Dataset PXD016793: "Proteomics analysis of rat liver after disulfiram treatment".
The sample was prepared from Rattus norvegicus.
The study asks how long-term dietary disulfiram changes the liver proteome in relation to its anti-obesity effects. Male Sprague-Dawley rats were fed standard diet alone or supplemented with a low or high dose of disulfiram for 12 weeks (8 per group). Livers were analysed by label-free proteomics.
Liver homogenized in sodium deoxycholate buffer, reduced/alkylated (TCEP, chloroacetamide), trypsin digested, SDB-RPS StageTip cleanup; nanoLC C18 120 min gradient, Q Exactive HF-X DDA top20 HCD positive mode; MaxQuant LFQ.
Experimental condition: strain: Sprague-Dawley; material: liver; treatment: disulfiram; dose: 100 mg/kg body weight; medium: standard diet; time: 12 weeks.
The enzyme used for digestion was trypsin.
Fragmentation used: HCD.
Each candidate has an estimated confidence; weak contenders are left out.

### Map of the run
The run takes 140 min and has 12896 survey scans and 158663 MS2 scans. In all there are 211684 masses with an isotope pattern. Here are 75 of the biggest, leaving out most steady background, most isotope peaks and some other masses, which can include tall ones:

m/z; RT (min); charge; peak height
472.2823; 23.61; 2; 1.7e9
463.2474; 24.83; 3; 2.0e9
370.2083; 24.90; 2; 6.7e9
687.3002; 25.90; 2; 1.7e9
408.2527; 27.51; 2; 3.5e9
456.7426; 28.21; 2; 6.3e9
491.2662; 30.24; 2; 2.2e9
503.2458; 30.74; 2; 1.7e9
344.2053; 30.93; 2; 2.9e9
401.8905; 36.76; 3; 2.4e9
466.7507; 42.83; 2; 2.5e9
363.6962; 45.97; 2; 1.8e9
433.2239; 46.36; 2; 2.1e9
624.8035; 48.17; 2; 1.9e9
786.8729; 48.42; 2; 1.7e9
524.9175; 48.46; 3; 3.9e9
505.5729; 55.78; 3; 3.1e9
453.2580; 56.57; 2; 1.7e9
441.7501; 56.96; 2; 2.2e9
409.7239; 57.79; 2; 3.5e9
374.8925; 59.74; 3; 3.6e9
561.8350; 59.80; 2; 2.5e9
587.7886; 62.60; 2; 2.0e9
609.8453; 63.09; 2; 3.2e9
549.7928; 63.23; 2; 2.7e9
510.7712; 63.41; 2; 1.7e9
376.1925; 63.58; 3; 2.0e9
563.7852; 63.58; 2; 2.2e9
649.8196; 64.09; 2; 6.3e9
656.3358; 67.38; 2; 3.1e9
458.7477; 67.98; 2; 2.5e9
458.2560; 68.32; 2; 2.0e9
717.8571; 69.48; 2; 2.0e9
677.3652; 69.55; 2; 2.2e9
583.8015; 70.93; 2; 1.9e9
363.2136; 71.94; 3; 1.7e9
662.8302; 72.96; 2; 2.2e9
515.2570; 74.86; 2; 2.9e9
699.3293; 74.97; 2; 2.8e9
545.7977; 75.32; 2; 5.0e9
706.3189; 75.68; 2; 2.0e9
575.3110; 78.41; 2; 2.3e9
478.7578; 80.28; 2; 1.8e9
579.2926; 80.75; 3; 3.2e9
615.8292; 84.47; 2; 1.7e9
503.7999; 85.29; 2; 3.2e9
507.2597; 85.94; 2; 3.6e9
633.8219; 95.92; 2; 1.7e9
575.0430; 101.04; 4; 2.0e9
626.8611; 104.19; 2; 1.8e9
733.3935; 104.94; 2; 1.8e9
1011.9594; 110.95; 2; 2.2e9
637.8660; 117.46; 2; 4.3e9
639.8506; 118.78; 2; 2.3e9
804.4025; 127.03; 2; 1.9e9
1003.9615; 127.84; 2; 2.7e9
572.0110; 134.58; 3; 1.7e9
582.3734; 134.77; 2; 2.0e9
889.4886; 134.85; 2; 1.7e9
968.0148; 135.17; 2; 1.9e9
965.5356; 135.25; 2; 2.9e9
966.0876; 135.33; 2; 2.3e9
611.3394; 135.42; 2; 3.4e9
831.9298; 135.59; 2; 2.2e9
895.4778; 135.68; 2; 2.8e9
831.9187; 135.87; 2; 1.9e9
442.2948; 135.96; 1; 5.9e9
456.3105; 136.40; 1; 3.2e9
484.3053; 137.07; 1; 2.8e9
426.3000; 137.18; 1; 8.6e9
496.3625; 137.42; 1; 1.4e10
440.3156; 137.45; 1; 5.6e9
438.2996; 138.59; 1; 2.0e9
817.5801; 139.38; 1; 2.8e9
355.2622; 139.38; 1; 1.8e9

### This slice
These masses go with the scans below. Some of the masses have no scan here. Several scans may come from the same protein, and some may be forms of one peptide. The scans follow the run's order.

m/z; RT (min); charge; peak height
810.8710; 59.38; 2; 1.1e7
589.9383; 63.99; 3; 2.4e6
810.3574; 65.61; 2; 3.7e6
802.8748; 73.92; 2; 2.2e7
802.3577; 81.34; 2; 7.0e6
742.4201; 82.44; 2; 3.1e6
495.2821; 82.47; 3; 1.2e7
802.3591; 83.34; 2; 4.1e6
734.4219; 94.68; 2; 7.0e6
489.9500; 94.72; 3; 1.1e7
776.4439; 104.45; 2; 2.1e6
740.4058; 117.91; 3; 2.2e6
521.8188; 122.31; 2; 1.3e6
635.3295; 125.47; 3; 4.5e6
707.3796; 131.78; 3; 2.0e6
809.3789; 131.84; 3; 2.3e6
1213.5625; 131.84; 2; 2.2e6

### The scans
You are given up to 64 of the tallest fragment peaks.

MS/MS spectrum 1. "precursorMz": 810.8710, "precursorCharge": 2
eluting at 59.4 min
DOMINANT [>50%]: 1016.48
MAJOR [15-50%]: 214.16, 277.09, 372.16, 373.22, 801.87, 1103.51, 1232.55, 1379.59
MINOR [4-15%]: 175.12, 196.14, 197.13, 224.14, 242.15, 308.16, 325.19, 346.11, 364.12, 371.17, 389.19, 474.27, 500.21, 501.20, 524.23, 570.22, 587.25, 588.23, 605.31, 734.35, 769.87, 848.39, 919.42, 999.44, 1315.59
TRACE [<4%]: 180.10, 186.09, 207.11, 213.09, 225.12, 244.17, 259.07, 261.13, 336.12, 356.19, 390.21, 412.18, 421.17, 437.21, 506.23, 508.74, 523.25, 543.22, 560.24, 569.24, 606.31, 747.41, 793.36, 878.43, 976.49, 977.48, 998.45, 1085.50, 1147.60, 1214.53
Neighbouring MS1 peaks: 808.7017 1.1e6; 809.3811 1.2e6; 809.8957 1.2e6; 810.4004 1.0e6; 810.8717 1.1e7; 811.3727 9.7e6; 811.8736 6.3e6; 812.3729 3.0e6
Fragment matches: 175.12 = y1; 186.09 = internal AN; 214.16 = a2; 224.14 = b2-H2O; 225.12 = b2-NH3; 242.15 = b2; 259.07 = internal M(+15.99)E-H2O; 261.13 = internal LM(+15.99); 277.09 = internal M(+15.99)E; 325.19 = b3-CH4SO; 346.11 = internal M(+15.99)ES-H2O; 356.19 = y3-NH3; 364.12 = internal M(+15.99)ES; 371.17 = b3-H2O; 372.16 = b3-NH3; 373.22 = y3; 389.19 = b3; 412.18 = internal PANE; 474.27 = y4; 500.21 = b4-H2O; 501.20 = b4-NH3; 508.74 = y9 2+; 543.22 = internal PANEM; 587.25 = b5-H2O; 588.23 = b5-NH3; 605.31 = y5; 734.35 = y6; 801.87 = parent-H2O 2+; 848.39 = y7; 919.42 = y8; 1016.48 = y9; 1085.50 = y10-H2O; 1103.51 = y10; 1232.55 = y11; 1315.59 = y12-CH4SO; 1379.59 = y12
Match: QLM(+15.99)ESPANEMTPTR (confidence 99%)
Source protein: Cytosol aminopeptidase (Lap3, Q68FS4)

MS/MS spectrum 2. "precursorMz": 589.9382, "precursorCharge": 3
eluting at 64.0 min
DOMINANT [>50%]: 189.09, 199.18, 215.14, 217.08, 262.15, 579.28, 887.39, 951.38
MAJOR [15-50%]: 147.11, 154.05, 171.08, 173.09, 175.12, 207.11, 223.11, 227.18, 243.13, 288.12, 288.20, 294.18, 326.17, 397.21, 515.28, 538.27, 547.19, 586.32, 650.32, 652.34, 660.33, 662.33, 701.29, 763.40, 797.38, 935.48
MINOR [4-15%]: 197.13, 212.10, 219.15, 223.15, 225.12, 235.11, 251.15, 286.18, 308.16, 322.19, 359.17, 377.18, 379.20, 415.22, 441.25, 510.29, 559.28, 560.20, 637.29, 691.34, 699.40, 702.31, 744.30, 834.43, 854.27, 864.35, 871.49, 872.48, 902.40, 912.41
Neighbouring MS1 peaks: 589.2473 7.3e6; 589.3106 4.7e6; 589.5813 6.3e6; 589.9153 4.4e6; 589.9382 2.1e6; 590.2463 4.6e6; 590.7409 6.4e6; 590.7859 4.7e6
Fragment matches: 175.12 = y1; 207.11 = a2; 235.11 = b2; 559.28 = y5; 660.33 = y6; 797.38 = y7; 912.41 = y8
Match: FSEGASYLDHTSPAER isolated at M+1 (confidence 80%) / other (confidence 20%)
Source protein: Coagulation factor V (F5, A0A0G2K3W2), if the peptide is right

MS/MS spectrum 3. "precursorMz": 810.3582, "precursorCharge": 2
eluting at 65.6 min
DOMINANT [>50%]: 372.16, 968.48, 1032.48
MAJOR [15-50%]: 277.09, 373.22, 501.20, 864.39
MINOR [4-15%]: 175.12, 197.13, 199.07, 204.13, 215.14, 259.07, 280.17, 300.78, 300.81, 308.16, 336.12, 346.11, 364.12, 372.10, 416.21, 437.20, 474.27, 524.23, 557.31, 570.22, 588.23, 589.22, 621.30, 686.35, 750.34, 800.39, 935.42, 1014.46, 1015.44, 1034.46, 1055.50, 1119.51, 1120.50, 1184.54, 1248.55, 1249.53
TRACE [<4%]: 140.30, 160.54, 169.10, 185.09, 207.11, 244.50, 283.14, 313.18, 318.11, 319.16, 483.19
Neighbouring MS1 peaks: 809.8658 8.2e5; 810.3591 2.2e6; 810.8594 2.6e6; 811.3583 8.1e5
Compared with scan 1, the neutral mass is about 1.03 Da lighter. The peaks in common include scan 1's y1, y3 and y4.
Fragment matches: 169.10 = internal PA; 175.12 = y1; 185.09 = internal SP; 197.13 = a2; 207.11 = b2-H2O; 259.07 = internal M(+15.99)E-H2O; 277.09 = internal M(+15.99)E; 283.14 = internal PAN; 308.16 = b3-CH4SO; 346.11 = internal M(+15.99)ES-H2O; 364.12 = internal M(+15.99)ES; 372.16 = b3; 373.22 = y3; 437.20 = b4-CH4SO; 474.27 = y4; 483.19 = b4-H2O; 501.20 = b4; 524.23 = b5-CH4SO; 570.22 = b5-H2O; 588.23 = b5; 621.30 = y5; 686.35 = y6-CH4SO; 750.34 = y6; 800.39 = y7-CH4SO; 864.39 = y7; 935.42 = y8; 968.48 = y9-CH4SO; 1014.46 = y9-H2O; 1015.44 = y9-NH3; 1032.48 = y9; 1119.51 = y10; 1248.55 = y11
Match: (-17.03)-QLM(+15.99)ESPANEM(+15.99)TPTR (confidence 99%)
Source protein: Cytosol aminopeptidase (Lap3, Q68FS4)

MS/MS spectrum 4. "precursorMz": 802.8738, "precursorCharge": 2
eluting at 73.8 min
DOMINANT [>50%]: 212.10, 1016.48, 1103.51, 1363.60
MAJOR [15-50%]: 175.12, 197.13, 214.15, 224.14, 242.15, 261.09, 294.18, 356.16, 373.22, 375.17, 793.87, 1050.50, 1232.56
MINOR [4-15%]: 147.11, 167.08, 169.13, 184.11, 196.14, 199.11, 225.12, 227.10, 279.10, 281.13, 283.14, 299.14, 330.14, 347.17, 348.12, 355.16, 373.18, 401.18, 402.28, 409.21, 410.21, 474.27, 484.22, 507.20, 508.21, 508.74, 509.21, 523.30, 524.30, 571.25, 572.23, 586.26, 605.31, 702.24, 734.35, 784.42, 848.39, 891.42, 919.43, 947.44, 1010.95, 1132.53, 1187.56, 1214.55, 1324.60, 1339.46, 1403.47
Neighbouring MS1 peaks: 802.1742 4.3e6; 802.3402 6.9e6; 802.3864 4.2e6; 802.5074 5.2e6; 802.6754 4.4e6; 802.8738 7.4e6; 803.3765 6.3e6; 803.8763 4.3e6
Against scan 1, the neutral mass is about 15.99 Da lighter. The peaks in common include that scan's y5, y6, y7, y8, y9, y9 2+, y10 and y11. Shifted by that mass: scan 1's y12 to 1363.60.
Fragment matches: 175.12 = y1; 199.11 = internal TP; 214.15 = a2; 224.14 = b2-H2O; 225.12 = b2-NH3; 242.15 = b2; 261.09 = internal ME; 283.14 = internal PAN; 348.12 = internal MES; 356.16 = b3-NH3; 373.22 = y3; 474.27 = y4; 484.22 = b4-H2O; 508.74 = y9 2+; 571.25 = b5-H2O; 572.23 = b5-NH3; 605.31 = y5; 734.35 = y6; 793.87 = parent-H2O 2+; 848.39 = y7; 919.43 = y8; 1016.48 = y9; 1103.51 = y10; 1214.55 = y11-H2O; 1232.56 = y11; 1363.60 = y12
Match: QLMESPANEMTPTR (confidence 99%)
Source protein: Cytosol aminopeptidase (Lap3, Q68FS4)

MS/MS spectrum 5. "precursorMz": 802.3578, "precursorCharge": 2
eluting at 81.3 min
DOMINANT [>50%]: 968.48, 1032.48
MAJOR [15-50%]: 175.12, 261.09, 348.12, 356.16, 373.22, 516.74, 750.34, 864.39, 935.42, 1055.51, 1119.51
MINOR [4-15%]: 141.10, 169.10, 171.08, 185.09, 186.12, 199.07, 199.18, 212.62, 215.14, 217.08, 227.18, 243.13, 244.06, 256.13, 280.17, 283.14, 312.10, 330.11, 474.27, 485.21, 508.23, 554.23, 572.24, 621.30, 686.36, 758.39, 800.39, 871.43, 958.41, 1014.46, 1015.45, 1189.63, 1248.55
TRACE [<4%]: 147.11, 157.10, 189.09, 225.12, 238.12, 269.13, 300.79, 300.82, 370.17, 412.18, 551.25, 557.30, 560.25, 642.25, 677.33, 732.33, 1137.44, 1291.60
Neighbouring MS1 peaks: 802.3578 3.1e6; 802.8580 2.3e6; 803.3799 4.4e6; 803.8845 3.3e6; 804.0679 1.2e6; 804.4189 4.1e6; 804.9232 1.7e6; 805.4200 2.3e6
Against scan 3, this peptide measures about 16.00 Da lighter. The peaks in common include scan 3's y3, y4, y5, y7, y8, y9, y10 and y11. Moved by the same mass: that scan's b3 to 356.16, b4 to 485.21, b5 to 572.24.
Fragment matches: 141.10 = internal PA-CO; 157.10 = internal SP-CO; 169.10 = internal PA; 175.12 = y1; 185.09 = internal SP; 189.09 = internal ES-CO; 199.07 = internal ES-H2O; 217.08 = internal ES; 225.12 = b2; 238.12 = internal SPA-H2O; 256.13 = internal SPA; 261.09 = internal ME; 283.14 = internal PAN; 330.11 = internal MES-H2O; 348.12 = internal MES; 356.16 = b3; 370.17 = internal SPAN; 373.22 = y3; 412.18 = internal PANE; 474.27 = y4; 485.21 = b4; 508.23 = y9-NH3 2+; 516.74 = y9 2+; 551.25 = y10-H2O 2+; 554.23 = b5-H2O; 557.30 = y5-CH4SO; 560.25 = y10 2+; 572.24 = b5; 621.30 = y5; 732.33 = y6-H2O; 800.39 = y7-CH4SO; 864.39 = y7; 871.43 = y8-CH4SO; 935.42 = y8; 968.48 = y9-CH4SO; 1014.46 = y9-H2O; 1015.45 = y9-NH3; 1032.48 = y9; 1055.51 = y10-CH4SO; 1119.51 = y10; 1248.55 = y11
Match: (-17.03)-QLMESPANEM(+15.99)TPTR (confidence 99%)
Source protein: Cytosol aminopeptidase (Lap3, Q68FS4)

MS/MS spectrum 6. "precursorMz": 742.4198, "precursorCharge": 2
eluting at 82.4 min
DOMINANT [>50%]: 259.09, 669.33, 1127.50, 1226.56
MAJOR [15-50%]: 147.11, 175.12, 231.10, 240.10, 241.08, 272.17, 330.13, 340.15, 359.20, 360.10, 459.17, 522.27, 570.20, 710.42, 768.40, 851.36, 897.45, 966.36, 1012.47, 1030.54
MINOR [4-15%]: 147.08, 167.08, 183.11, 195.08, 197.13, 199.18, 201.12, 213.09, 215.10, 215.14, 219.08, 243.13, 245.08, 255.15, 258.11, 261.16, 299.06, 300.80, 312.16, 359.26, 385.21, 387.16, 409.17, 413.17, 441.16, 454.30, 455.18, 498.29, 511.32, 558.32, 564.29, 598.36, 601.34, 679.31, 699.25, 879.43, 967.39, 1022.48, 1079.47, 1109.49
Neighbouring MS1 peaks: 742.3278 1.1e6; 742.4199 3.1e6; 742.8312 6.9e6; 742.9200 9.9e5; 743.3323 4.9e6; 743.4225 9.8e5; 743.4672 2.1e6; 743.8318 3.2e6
Fragment matches: 147.11 = y1; 454.30 = y4; 511.32 = y5; 564.29 = b10 2+; 598.36 = y6; 710.42 = parent-CH4SO 2+; 1030.54 = b9
Match: LREM(+15.99)LNISGPPLK (confidence 90%)
Source protein: Cytosol aminopeptidase (Lap3, Q68FS4)

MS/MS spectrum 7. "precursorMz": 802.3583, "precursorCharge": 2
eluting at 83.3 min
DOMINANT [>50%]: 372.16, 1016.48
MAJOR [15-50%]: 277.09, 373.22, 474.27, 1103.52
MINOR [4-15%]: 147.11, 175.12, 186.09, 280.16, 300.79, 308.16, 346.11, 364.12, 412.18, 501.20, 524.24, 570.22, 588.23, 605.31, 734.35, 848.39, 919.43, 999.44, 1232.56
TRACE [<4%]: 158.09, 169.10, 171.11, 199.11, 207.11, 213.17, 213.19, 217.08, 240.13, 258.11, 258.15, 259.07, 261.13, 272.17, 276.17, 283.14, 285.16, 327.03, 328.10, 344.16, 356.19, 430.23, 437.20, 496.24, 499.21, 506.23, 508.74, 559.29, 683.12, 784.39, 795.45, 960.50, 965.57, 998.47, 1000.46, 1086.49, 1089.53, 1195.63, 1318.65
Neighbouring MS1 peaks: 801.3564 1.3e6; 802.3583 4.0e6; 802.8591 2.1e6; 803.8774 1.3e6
Same precursor as scan 5, but 2 min later. A modification may sit on another residue here, which would move the fragments between the two sites. The peaks in common include scan 5's y1, y3 and y4.
Fragment matches: 158.09 = y1-NH3; 169.10 = internal PA; 171.11 = internal TP-CO; 175.12 = y1; 186.09 = internal AN; 199.11 = internal TP; 207.11 = b2-H2O; 259.07 = internal M(+15.99)E-H2O; 261.13 = internal LM(+15.99); 276.17 = y2; 277.09 = internal M(+15.99)E; 283.14 = internal PAN; 308.16 = b3-CH4SO; 346.11 = internal M(+15.99)ES-H2O; 356.19 = y3-NH3; 364.12 = internal M(+15.99)ES; 372.16 = b3; 373.22 = y3; 412.18 = internal PANE; 437.20 = b4-CH4SO; 474.27 = y4; 501.20 = b4; 508.74 = y9 2+; 524.24 = b5-CH4SO; 570.22 = b5-H2O; 588.23 = b5; 605.31 = y5; 734.35 = y6; 848.39 = y7; 919.43 = y8; 998.47 = y9-H2O; 1016.48 = y9; 1086.49 = y10-NH3; 1103.52 = y10; 1232.56 = y11
Match: (-17.03)-QLM(+15.99)ESPANEMTPTR (confidence 99%)
Source protein: Cytosol aminopeptidase (Lap3, Q68FS4)

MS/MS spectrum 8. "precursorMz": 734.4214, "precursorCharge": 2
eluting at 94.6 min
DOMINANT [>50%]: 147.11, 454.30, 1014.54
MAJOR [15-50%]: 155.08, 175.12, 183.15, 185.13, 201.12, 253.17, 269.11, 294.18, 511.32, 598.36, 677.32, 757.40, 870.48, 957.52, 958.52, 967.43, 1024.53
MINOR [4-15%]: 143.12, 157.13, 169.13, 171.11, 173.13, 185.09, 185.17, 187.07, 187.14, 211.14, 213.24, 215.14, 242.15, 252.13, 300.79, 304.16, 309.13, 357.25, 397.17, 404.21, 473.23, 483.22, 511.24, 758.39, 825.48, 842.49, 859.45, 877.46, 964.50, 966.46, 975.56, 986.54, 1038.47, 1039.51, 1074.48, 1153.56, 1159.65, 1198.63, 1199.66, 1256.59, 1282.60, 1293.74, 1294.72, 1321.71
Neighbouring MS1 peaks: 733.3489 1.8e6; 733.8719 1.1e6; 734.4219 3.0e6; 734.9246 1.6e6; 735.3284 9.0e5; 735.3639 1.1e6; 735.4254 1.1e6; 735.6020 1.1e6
Relative to scan 6, this peptide measures about 16.00 Da lighter. Shared peaks include that scan's y1, y4, y5 and y6. Moved by the same mass: that scan's b9 to 1014.54.
Fragment matches: 147.11 = y1; 252.13 = internal GPP; 253.17 = b2-NH3; 357.25 = y3; 454.30 = y4; 511.32 = y5; 598.36 = y6; 757.40 = b6; 825.48 = y8; 842.49 = a7; 870.48 = b7; 957.52 = b8; 986.54 = a9; 1014.54 = b9; 1198.63 = y11; 1293.74 = a12; 1321.71 = b12
Match: LREMLNISGPPLK (confidence 99%)
Source protein: Cytosol aminopeptidase (Lap3, Q68FS4)

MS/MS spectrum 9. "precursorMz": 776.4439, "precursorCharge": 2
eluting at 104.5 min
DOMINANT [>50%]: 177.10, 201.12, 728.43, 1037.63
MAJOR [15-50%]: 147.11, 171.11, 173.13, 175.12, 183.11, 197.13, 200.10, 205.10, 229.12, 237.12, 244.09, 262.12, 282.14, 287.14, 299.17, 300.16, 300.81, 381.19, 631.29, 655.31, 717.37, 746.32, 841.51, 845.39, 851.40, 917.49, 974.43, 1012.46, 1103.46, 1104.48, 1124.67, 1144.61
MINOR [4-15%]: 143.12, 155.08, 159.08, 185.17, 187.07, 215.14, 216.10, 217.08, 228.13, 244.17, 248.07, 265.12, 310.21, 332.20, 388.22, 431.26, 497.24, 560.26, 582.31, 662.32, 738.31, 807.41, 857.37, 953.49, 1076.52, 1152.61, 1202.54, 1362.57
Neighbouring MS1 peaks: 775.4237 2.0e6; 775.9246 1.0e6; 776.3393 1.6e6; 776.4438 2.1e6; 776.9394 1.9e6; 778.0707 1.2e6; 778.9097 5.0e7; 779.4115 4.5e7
Fragment matches: 147.11 = y1; 201.12 = a2; 229.12 = b2; 282.14 = b3-H2O; 287.14 = internal AQS; 299.17 = internal VAQ; 300.16 = b3; 310.21 = internal PVL; 332.20 = y3; 431.26 = y4; 497.24 = b5-H2O; 728.43 = y7; 807.41 = b8-NH3; 841.51 = y8; 1037.63 = y10; 1124.67 = y11
Match: EVAQSPVLPSLVNAK (confidence 99%)
Source protein: 5-aminolevulinate synthase, non-specific, mitochondrial (Alas1, P13195)

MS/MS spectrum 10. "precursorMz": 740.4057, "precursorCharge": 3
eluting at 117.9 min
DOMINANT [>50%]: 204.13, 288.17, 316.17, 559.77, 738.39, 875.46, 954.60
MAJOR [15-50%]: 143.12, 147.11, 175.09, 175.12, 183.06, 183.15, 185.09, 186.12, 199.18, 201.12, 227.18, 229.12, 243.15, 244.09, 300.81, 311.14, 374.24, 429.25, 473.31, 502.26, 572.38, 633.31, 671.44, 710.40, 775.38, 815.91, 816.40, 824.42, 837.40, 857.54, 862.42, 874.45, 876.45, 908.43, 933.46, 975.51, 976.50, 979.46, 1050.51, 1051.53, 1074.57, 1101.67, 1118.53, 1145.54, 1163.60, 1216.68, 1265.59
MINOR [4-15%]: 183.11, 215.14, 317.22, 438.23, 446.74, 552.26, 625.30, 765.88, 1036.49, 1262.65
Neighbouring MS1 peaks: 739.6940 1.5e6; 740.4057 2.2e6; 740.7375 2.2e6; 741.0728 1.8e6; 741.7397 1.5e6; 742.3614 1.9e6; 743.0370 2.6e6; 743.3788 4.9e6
Fragment matches: 147.11 = y1; 185.09 = internal PS; 186.12 = y2-H2O; 204.13 = y2; 244.09 = internal QD; 311.14 = internal FY; 317.22 = y3; 374.24 = y4; 438.23 = b7 2+; 473.31 = y5; 502.26 = b8 2+; 559.77 = b9 2+; 572.38 = y6; 625.30 = b5; 633.31 = b10 2+; 671.44 = y7; 710.40 = a6; 738.39 = b6; 765.88 = b13-H2O 2+; 815.91 = b14-NH3 2+; 824.42 = b14 2+; 857.54 = y9; 875.46 = b7; 954.60 = y10; 1101.67 = y11; 1118.53 = b9; 1216.68 = y12; 1265.59 = b10
Match: RTFYGLHQDFPSVVVVGLGK (confidence 99%)
Source protein: Cytosol aminopeptidase (Lap3, Q68FS4)

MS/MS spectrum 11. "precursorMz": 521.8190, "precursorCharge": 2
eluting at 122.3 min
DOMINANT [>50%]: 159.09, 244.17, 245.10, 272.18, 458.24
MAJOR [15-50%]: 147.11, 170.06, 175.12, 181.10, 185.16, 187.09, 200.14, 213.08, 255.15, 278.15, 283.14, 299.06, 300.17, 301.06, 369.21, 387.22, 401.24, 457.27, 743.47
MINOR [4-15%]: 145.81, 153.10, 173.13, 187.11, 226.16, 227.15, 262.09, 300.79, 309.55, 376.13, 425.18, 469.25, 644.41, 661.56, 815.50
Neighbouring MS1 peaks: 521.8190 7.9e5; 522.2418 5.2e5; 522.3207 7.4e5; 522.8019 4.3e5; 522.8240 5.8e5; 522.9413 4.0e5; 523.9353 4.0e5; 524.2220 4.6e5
Fragment matches: 147.11 = y1; 159.09 = immonium W; 226.16 = y2-H2O; 227.15 = y4-NH3 2+; 244.17 = y2; 272.18 = a2; 300.17 = b2; 387.22 = internal IVSS; 401.24 = internal SSLI; 644.41 = y6; 743.47 = y7
Match: WIVSSLIPK (confidence 99%)
Source protein: Coagulation factor V (F5, A0A0G2K3W2)

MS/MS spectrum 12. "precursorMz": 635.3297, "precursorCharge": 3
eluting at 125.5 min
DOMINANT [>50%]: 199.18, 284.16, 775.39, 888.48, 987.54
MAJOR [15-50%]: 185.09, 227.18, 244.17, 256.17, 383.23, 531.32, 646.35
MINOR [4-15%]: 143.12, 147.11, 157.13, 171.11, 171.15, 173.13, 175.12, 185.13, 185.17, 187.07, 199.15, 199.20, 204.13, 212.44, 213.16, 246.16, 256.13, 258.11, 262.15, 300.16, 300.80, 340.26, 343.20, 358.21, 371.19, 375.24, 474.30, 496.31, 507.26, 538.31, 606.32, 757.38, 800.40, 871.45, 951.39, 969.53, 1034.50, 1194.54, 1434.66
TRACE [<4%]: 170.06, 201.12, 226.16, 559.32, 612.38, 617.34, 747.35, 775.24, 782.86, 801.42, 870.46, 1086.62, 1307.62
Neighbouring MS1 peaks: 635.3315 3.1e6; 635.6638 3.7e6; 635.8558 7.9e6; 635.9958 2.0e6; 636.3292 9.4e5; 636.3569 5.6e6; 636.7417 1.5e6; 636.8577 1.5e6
Fragment matches: 147.11 = y1; 199.18 = a2; 226.16 = y2-H2O; 227.18 = b2; 244.17 = y2; 258.11 = internal ADA; 300.16 = internal LAD; 340.26 = b3; 358.21 = y3; 371.19 = internal LADA; 606.32 = y5; 747.35 = y12 2+; 782.86 = y13 2+; 800.40 = y6; 871.45 = y7; 1034.50 = y8; 1194.54 = y9; 1307.62 = y10
Match: LILADALC(+57.02)YAH(+57.02)TFNPK (confidence 90%)
Source protein: Cytosol aminopeptidase (Lap3, Q68FS4)

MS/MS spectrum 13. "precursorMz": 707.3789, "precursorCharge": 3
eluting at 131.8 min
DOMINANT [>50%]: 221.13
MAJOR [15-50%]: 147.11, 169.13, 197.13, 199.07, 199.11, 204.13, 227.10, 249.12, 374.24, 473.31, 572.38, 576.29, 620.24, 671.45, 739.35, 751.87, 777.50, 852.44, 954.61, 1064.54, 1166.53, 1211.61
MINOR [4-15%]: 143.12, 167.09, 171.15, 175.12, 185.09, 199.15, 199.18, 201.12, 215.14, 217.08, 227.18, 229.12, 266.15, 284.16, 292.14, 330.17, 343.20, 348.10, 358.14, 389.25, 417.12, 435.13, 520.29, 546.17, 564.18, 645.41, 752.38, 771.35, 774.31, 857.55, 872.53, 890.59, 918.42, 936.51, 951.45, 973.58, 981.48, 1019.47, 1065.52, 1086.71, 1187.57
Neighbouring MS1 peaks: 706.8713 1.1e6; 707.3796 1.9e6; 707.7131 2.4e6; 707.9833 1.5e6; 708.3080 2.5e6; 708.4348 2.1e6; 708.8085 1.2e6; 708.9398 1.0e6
Relative to scan 10, this peptide measures about 99.08 Da lighter. Recurring here: that scan's y1, y2, y4, y5, y6, y7, y9 and y10. Shifted by that mass: scan 10's b9 to 1019.47 (b8 here), b10 to 1166.53 (b9 here).
Fragment matches: 147.11 = y1; 204.13 = y2; 221.13 = a2; 249.12 = b2; 266.15 = internal PSV-H2O; 284.16 = internal PSV; 374.24 = y4; 473.31 = y5; 572.38 = y6; 671.45 = y7; 857.55 = y9; 936.51 = y17 2+; 954.61 = y10; 1019.47 = b8; 1166.53 = b9
Match: TFYGLH(+57.02)QDFPSVVVVGLGK (confidence 65%) / other (confidence 35%)
Source protein: Cytosol aminopeptidase (Lap3, Q68FS4), if the peptide is right

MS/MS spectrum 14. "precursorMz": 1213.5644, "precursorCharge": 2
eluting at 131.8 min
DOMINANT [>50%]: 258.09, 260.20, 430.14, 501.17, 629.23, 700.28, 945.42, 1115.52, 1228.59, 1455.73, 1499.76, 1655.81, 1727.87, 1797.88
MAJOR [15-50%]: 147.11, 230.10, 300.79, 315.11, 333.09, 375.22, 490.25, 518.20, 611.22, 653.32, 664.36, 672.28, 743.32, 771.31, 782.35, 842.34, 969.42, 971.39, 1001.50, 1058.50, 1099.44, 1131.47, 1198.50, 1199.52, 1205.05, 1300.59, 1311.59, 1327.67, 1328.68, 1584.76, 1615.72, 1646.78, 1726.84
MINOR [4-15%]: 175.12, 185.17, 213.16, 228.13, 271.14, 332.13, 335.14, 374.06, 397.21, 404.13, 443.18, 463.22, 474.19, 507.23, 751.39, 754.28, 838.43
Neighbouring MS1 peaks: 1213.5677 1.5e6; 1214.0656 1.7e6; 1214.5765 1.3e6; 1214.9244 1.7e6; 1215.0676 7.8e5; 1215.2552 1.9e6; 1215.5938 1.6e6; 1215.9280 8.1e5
Fragment matches: 147.11 = y1; 185.17 = internal VL-CO; 213.16 = internal VL; 228.13 = internal GAV; 230.10 = a2; 258.09 = b2; 260.20 = y2; 271.14 = internal AQA; 315.11 = b3; 333.09 = internal C(+57.02)GD; 375.22 = y3; 430.14 = b4; 463.22 = internal GLYE; 490.25 = y4; 501.17 = b5; 611.22 = b6-H2O; 629.23 = b6; 653.32 = y5; 672.28 = a7; 700.28 = b7; 743.32 = a8; 754.28 = b8-NH3; 771.31 = b8; 782.35 = y6; 842.34 = b9; 945.42 = y7; 971.39 = b10; 1058.50 = y8; 1099.44 = b12; 1115.52 = y9; 1198.50 = b13; 1205.05 = parent-NH3 2+; 1228.59 = y10; 1311.59 = b14; 1327.67 = y11; 1328.68 = y11 13C; 1455.73 = y13; 1584.76 = y14; 1655.81 = y15; 1726.84 = y16; 1797.88 = y17
Match: PC(+57.02)GDAQAAAEGAVLGLYEYDDLK (confidence 99%)
Source protein: Cytosol aminopeptidase (Lap3, Q68FS4)

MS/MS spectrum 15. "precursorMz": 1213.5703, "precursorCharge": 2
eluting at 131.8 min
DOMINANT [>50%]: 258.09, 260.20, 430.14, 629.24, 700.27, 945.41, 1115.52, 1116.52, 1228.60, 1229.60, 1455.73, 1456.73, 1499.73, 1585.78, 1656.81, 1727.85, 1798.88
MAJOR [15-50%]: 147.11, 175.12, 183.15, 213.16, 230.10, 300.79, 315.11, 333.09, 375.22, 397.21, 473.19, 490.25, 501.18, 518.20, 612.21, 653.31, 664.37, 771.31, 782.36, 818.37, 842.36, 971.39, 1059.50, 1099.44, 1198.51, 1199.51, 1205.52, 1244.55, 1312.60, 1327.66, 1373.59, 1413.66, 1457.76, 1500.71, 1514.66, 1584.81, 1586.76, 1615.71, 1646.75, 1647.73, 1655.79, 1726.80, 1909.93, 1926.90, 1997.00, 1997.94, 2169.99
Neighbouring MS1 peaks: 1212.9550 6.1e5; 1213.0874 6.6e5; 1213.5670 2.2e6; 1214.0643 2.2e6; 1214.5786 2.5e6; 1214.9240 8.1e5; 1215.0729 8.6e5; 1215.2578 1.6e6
The same precursor as scan 14 and at about the same time. Shared peaks include scan 14's y5, y6, y7, y9, y10, y11, y13 and y15.
Fragment matches: 147.11 = y1; 213.16 = internal VL; 230.10 = a2; 258.09 = b2; 260.20 = y2; 315.11 = b3; 333.09 = internal C(+57.02)GD; 375.22 = y3; 430.14 = b4; 490.25 = y4; 501.18 = b5; 612.21 = b6-NH3; 629.24 = b6; 653.31 = y5; 700.27 = b7; 771.31 = b8; 782.36 = y6; 842.36 = b9; 945.41 = y7; 971.39 = b10; 1099.44 = b12; 1115.52 = y9; 1116.52 = y9 13C; 1198.51 = b13; 1199.51 = b13 13C; 1228.60 = y10; 1229.60 = y10 13C; 1327.66 = y11; 1455.73 = y13; 1456.73 = y13 13C; 1655.79 = y15; 1997.00 = y19
Match: PC(+57.02)GDAQAAAEGAVLGLYEYDDLK (confidence 99%)
Source protein: Cytosol aminopeptidase (Lap3, Q68FS4)

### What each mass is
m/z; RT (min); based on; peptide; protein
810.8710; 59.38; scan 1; QLM(+15.99)ESPANEMTPTR; Lap3
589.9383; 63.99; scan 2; FSEGASYLDHTSPAER isolated at M+1 (uncertain); Coagulation factor V (A0A0G2K3W2), if the peptide is right
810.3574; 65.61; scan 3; (-17.03)-QLM(+15.99)ESPANEM(+15.99)TPTR; Lap3
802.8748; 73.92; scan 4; QLMESPANEMTPTR; Lap3
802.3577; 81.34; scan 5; (-17.03)-QLMESPANEM(+15.99)TPTR; Lap3
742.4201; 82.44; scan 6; LREM(+15.99)LNISGPPLK; Lap3
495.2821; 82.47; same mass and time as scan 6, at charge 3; LREM(+15.99)LNISGPPLK; Lap3
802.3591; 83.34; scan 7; (-17.03)-QLM(+15.99)ESPANEMTPTR; Lap3
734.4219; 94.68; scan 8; LREMLNISGPPLK; Lap3
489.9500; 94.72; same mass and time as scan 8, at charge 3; LREMLNISGPPLK; Lap3
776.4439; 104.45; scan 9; EVAQSPVLPSLVNAK; Alas1
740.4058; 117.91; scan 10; RTFYGLHQDFPSVVVVGLGK; Lap3
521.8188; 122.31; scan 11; WIVSSLIPK; Coagulation factor V (A0A0G2K3W2)
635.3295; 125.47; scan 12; LILADALC(+57.02)YAH(+57.02)TFNPK; Lap3
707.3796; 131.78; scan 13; TFYGLH(+57.02)QDFPSVVVVGLGK (uncertain); Lap3, if the peptide is right
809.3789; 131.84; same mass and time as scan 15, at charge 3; PC(+57.02)GDAQAAAEGAVLGLYEYDDLK; Lap3
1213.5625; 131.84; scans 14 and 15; PC(+57.02)GDAQAAAEGAVLGLYEYDDLK; Lap3

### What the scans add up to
- Scans 1, 3, 4, 5, 6, 7, 8, 10, 12, 14 and 15: 5 peptides of Cytosol aminopeptidase (Lap3, Q68FS4). These scans cover residues 67-79, 84-103, 144-166, 201-214 and 369-384 of its 519 residues. Scan 13 may belong here too.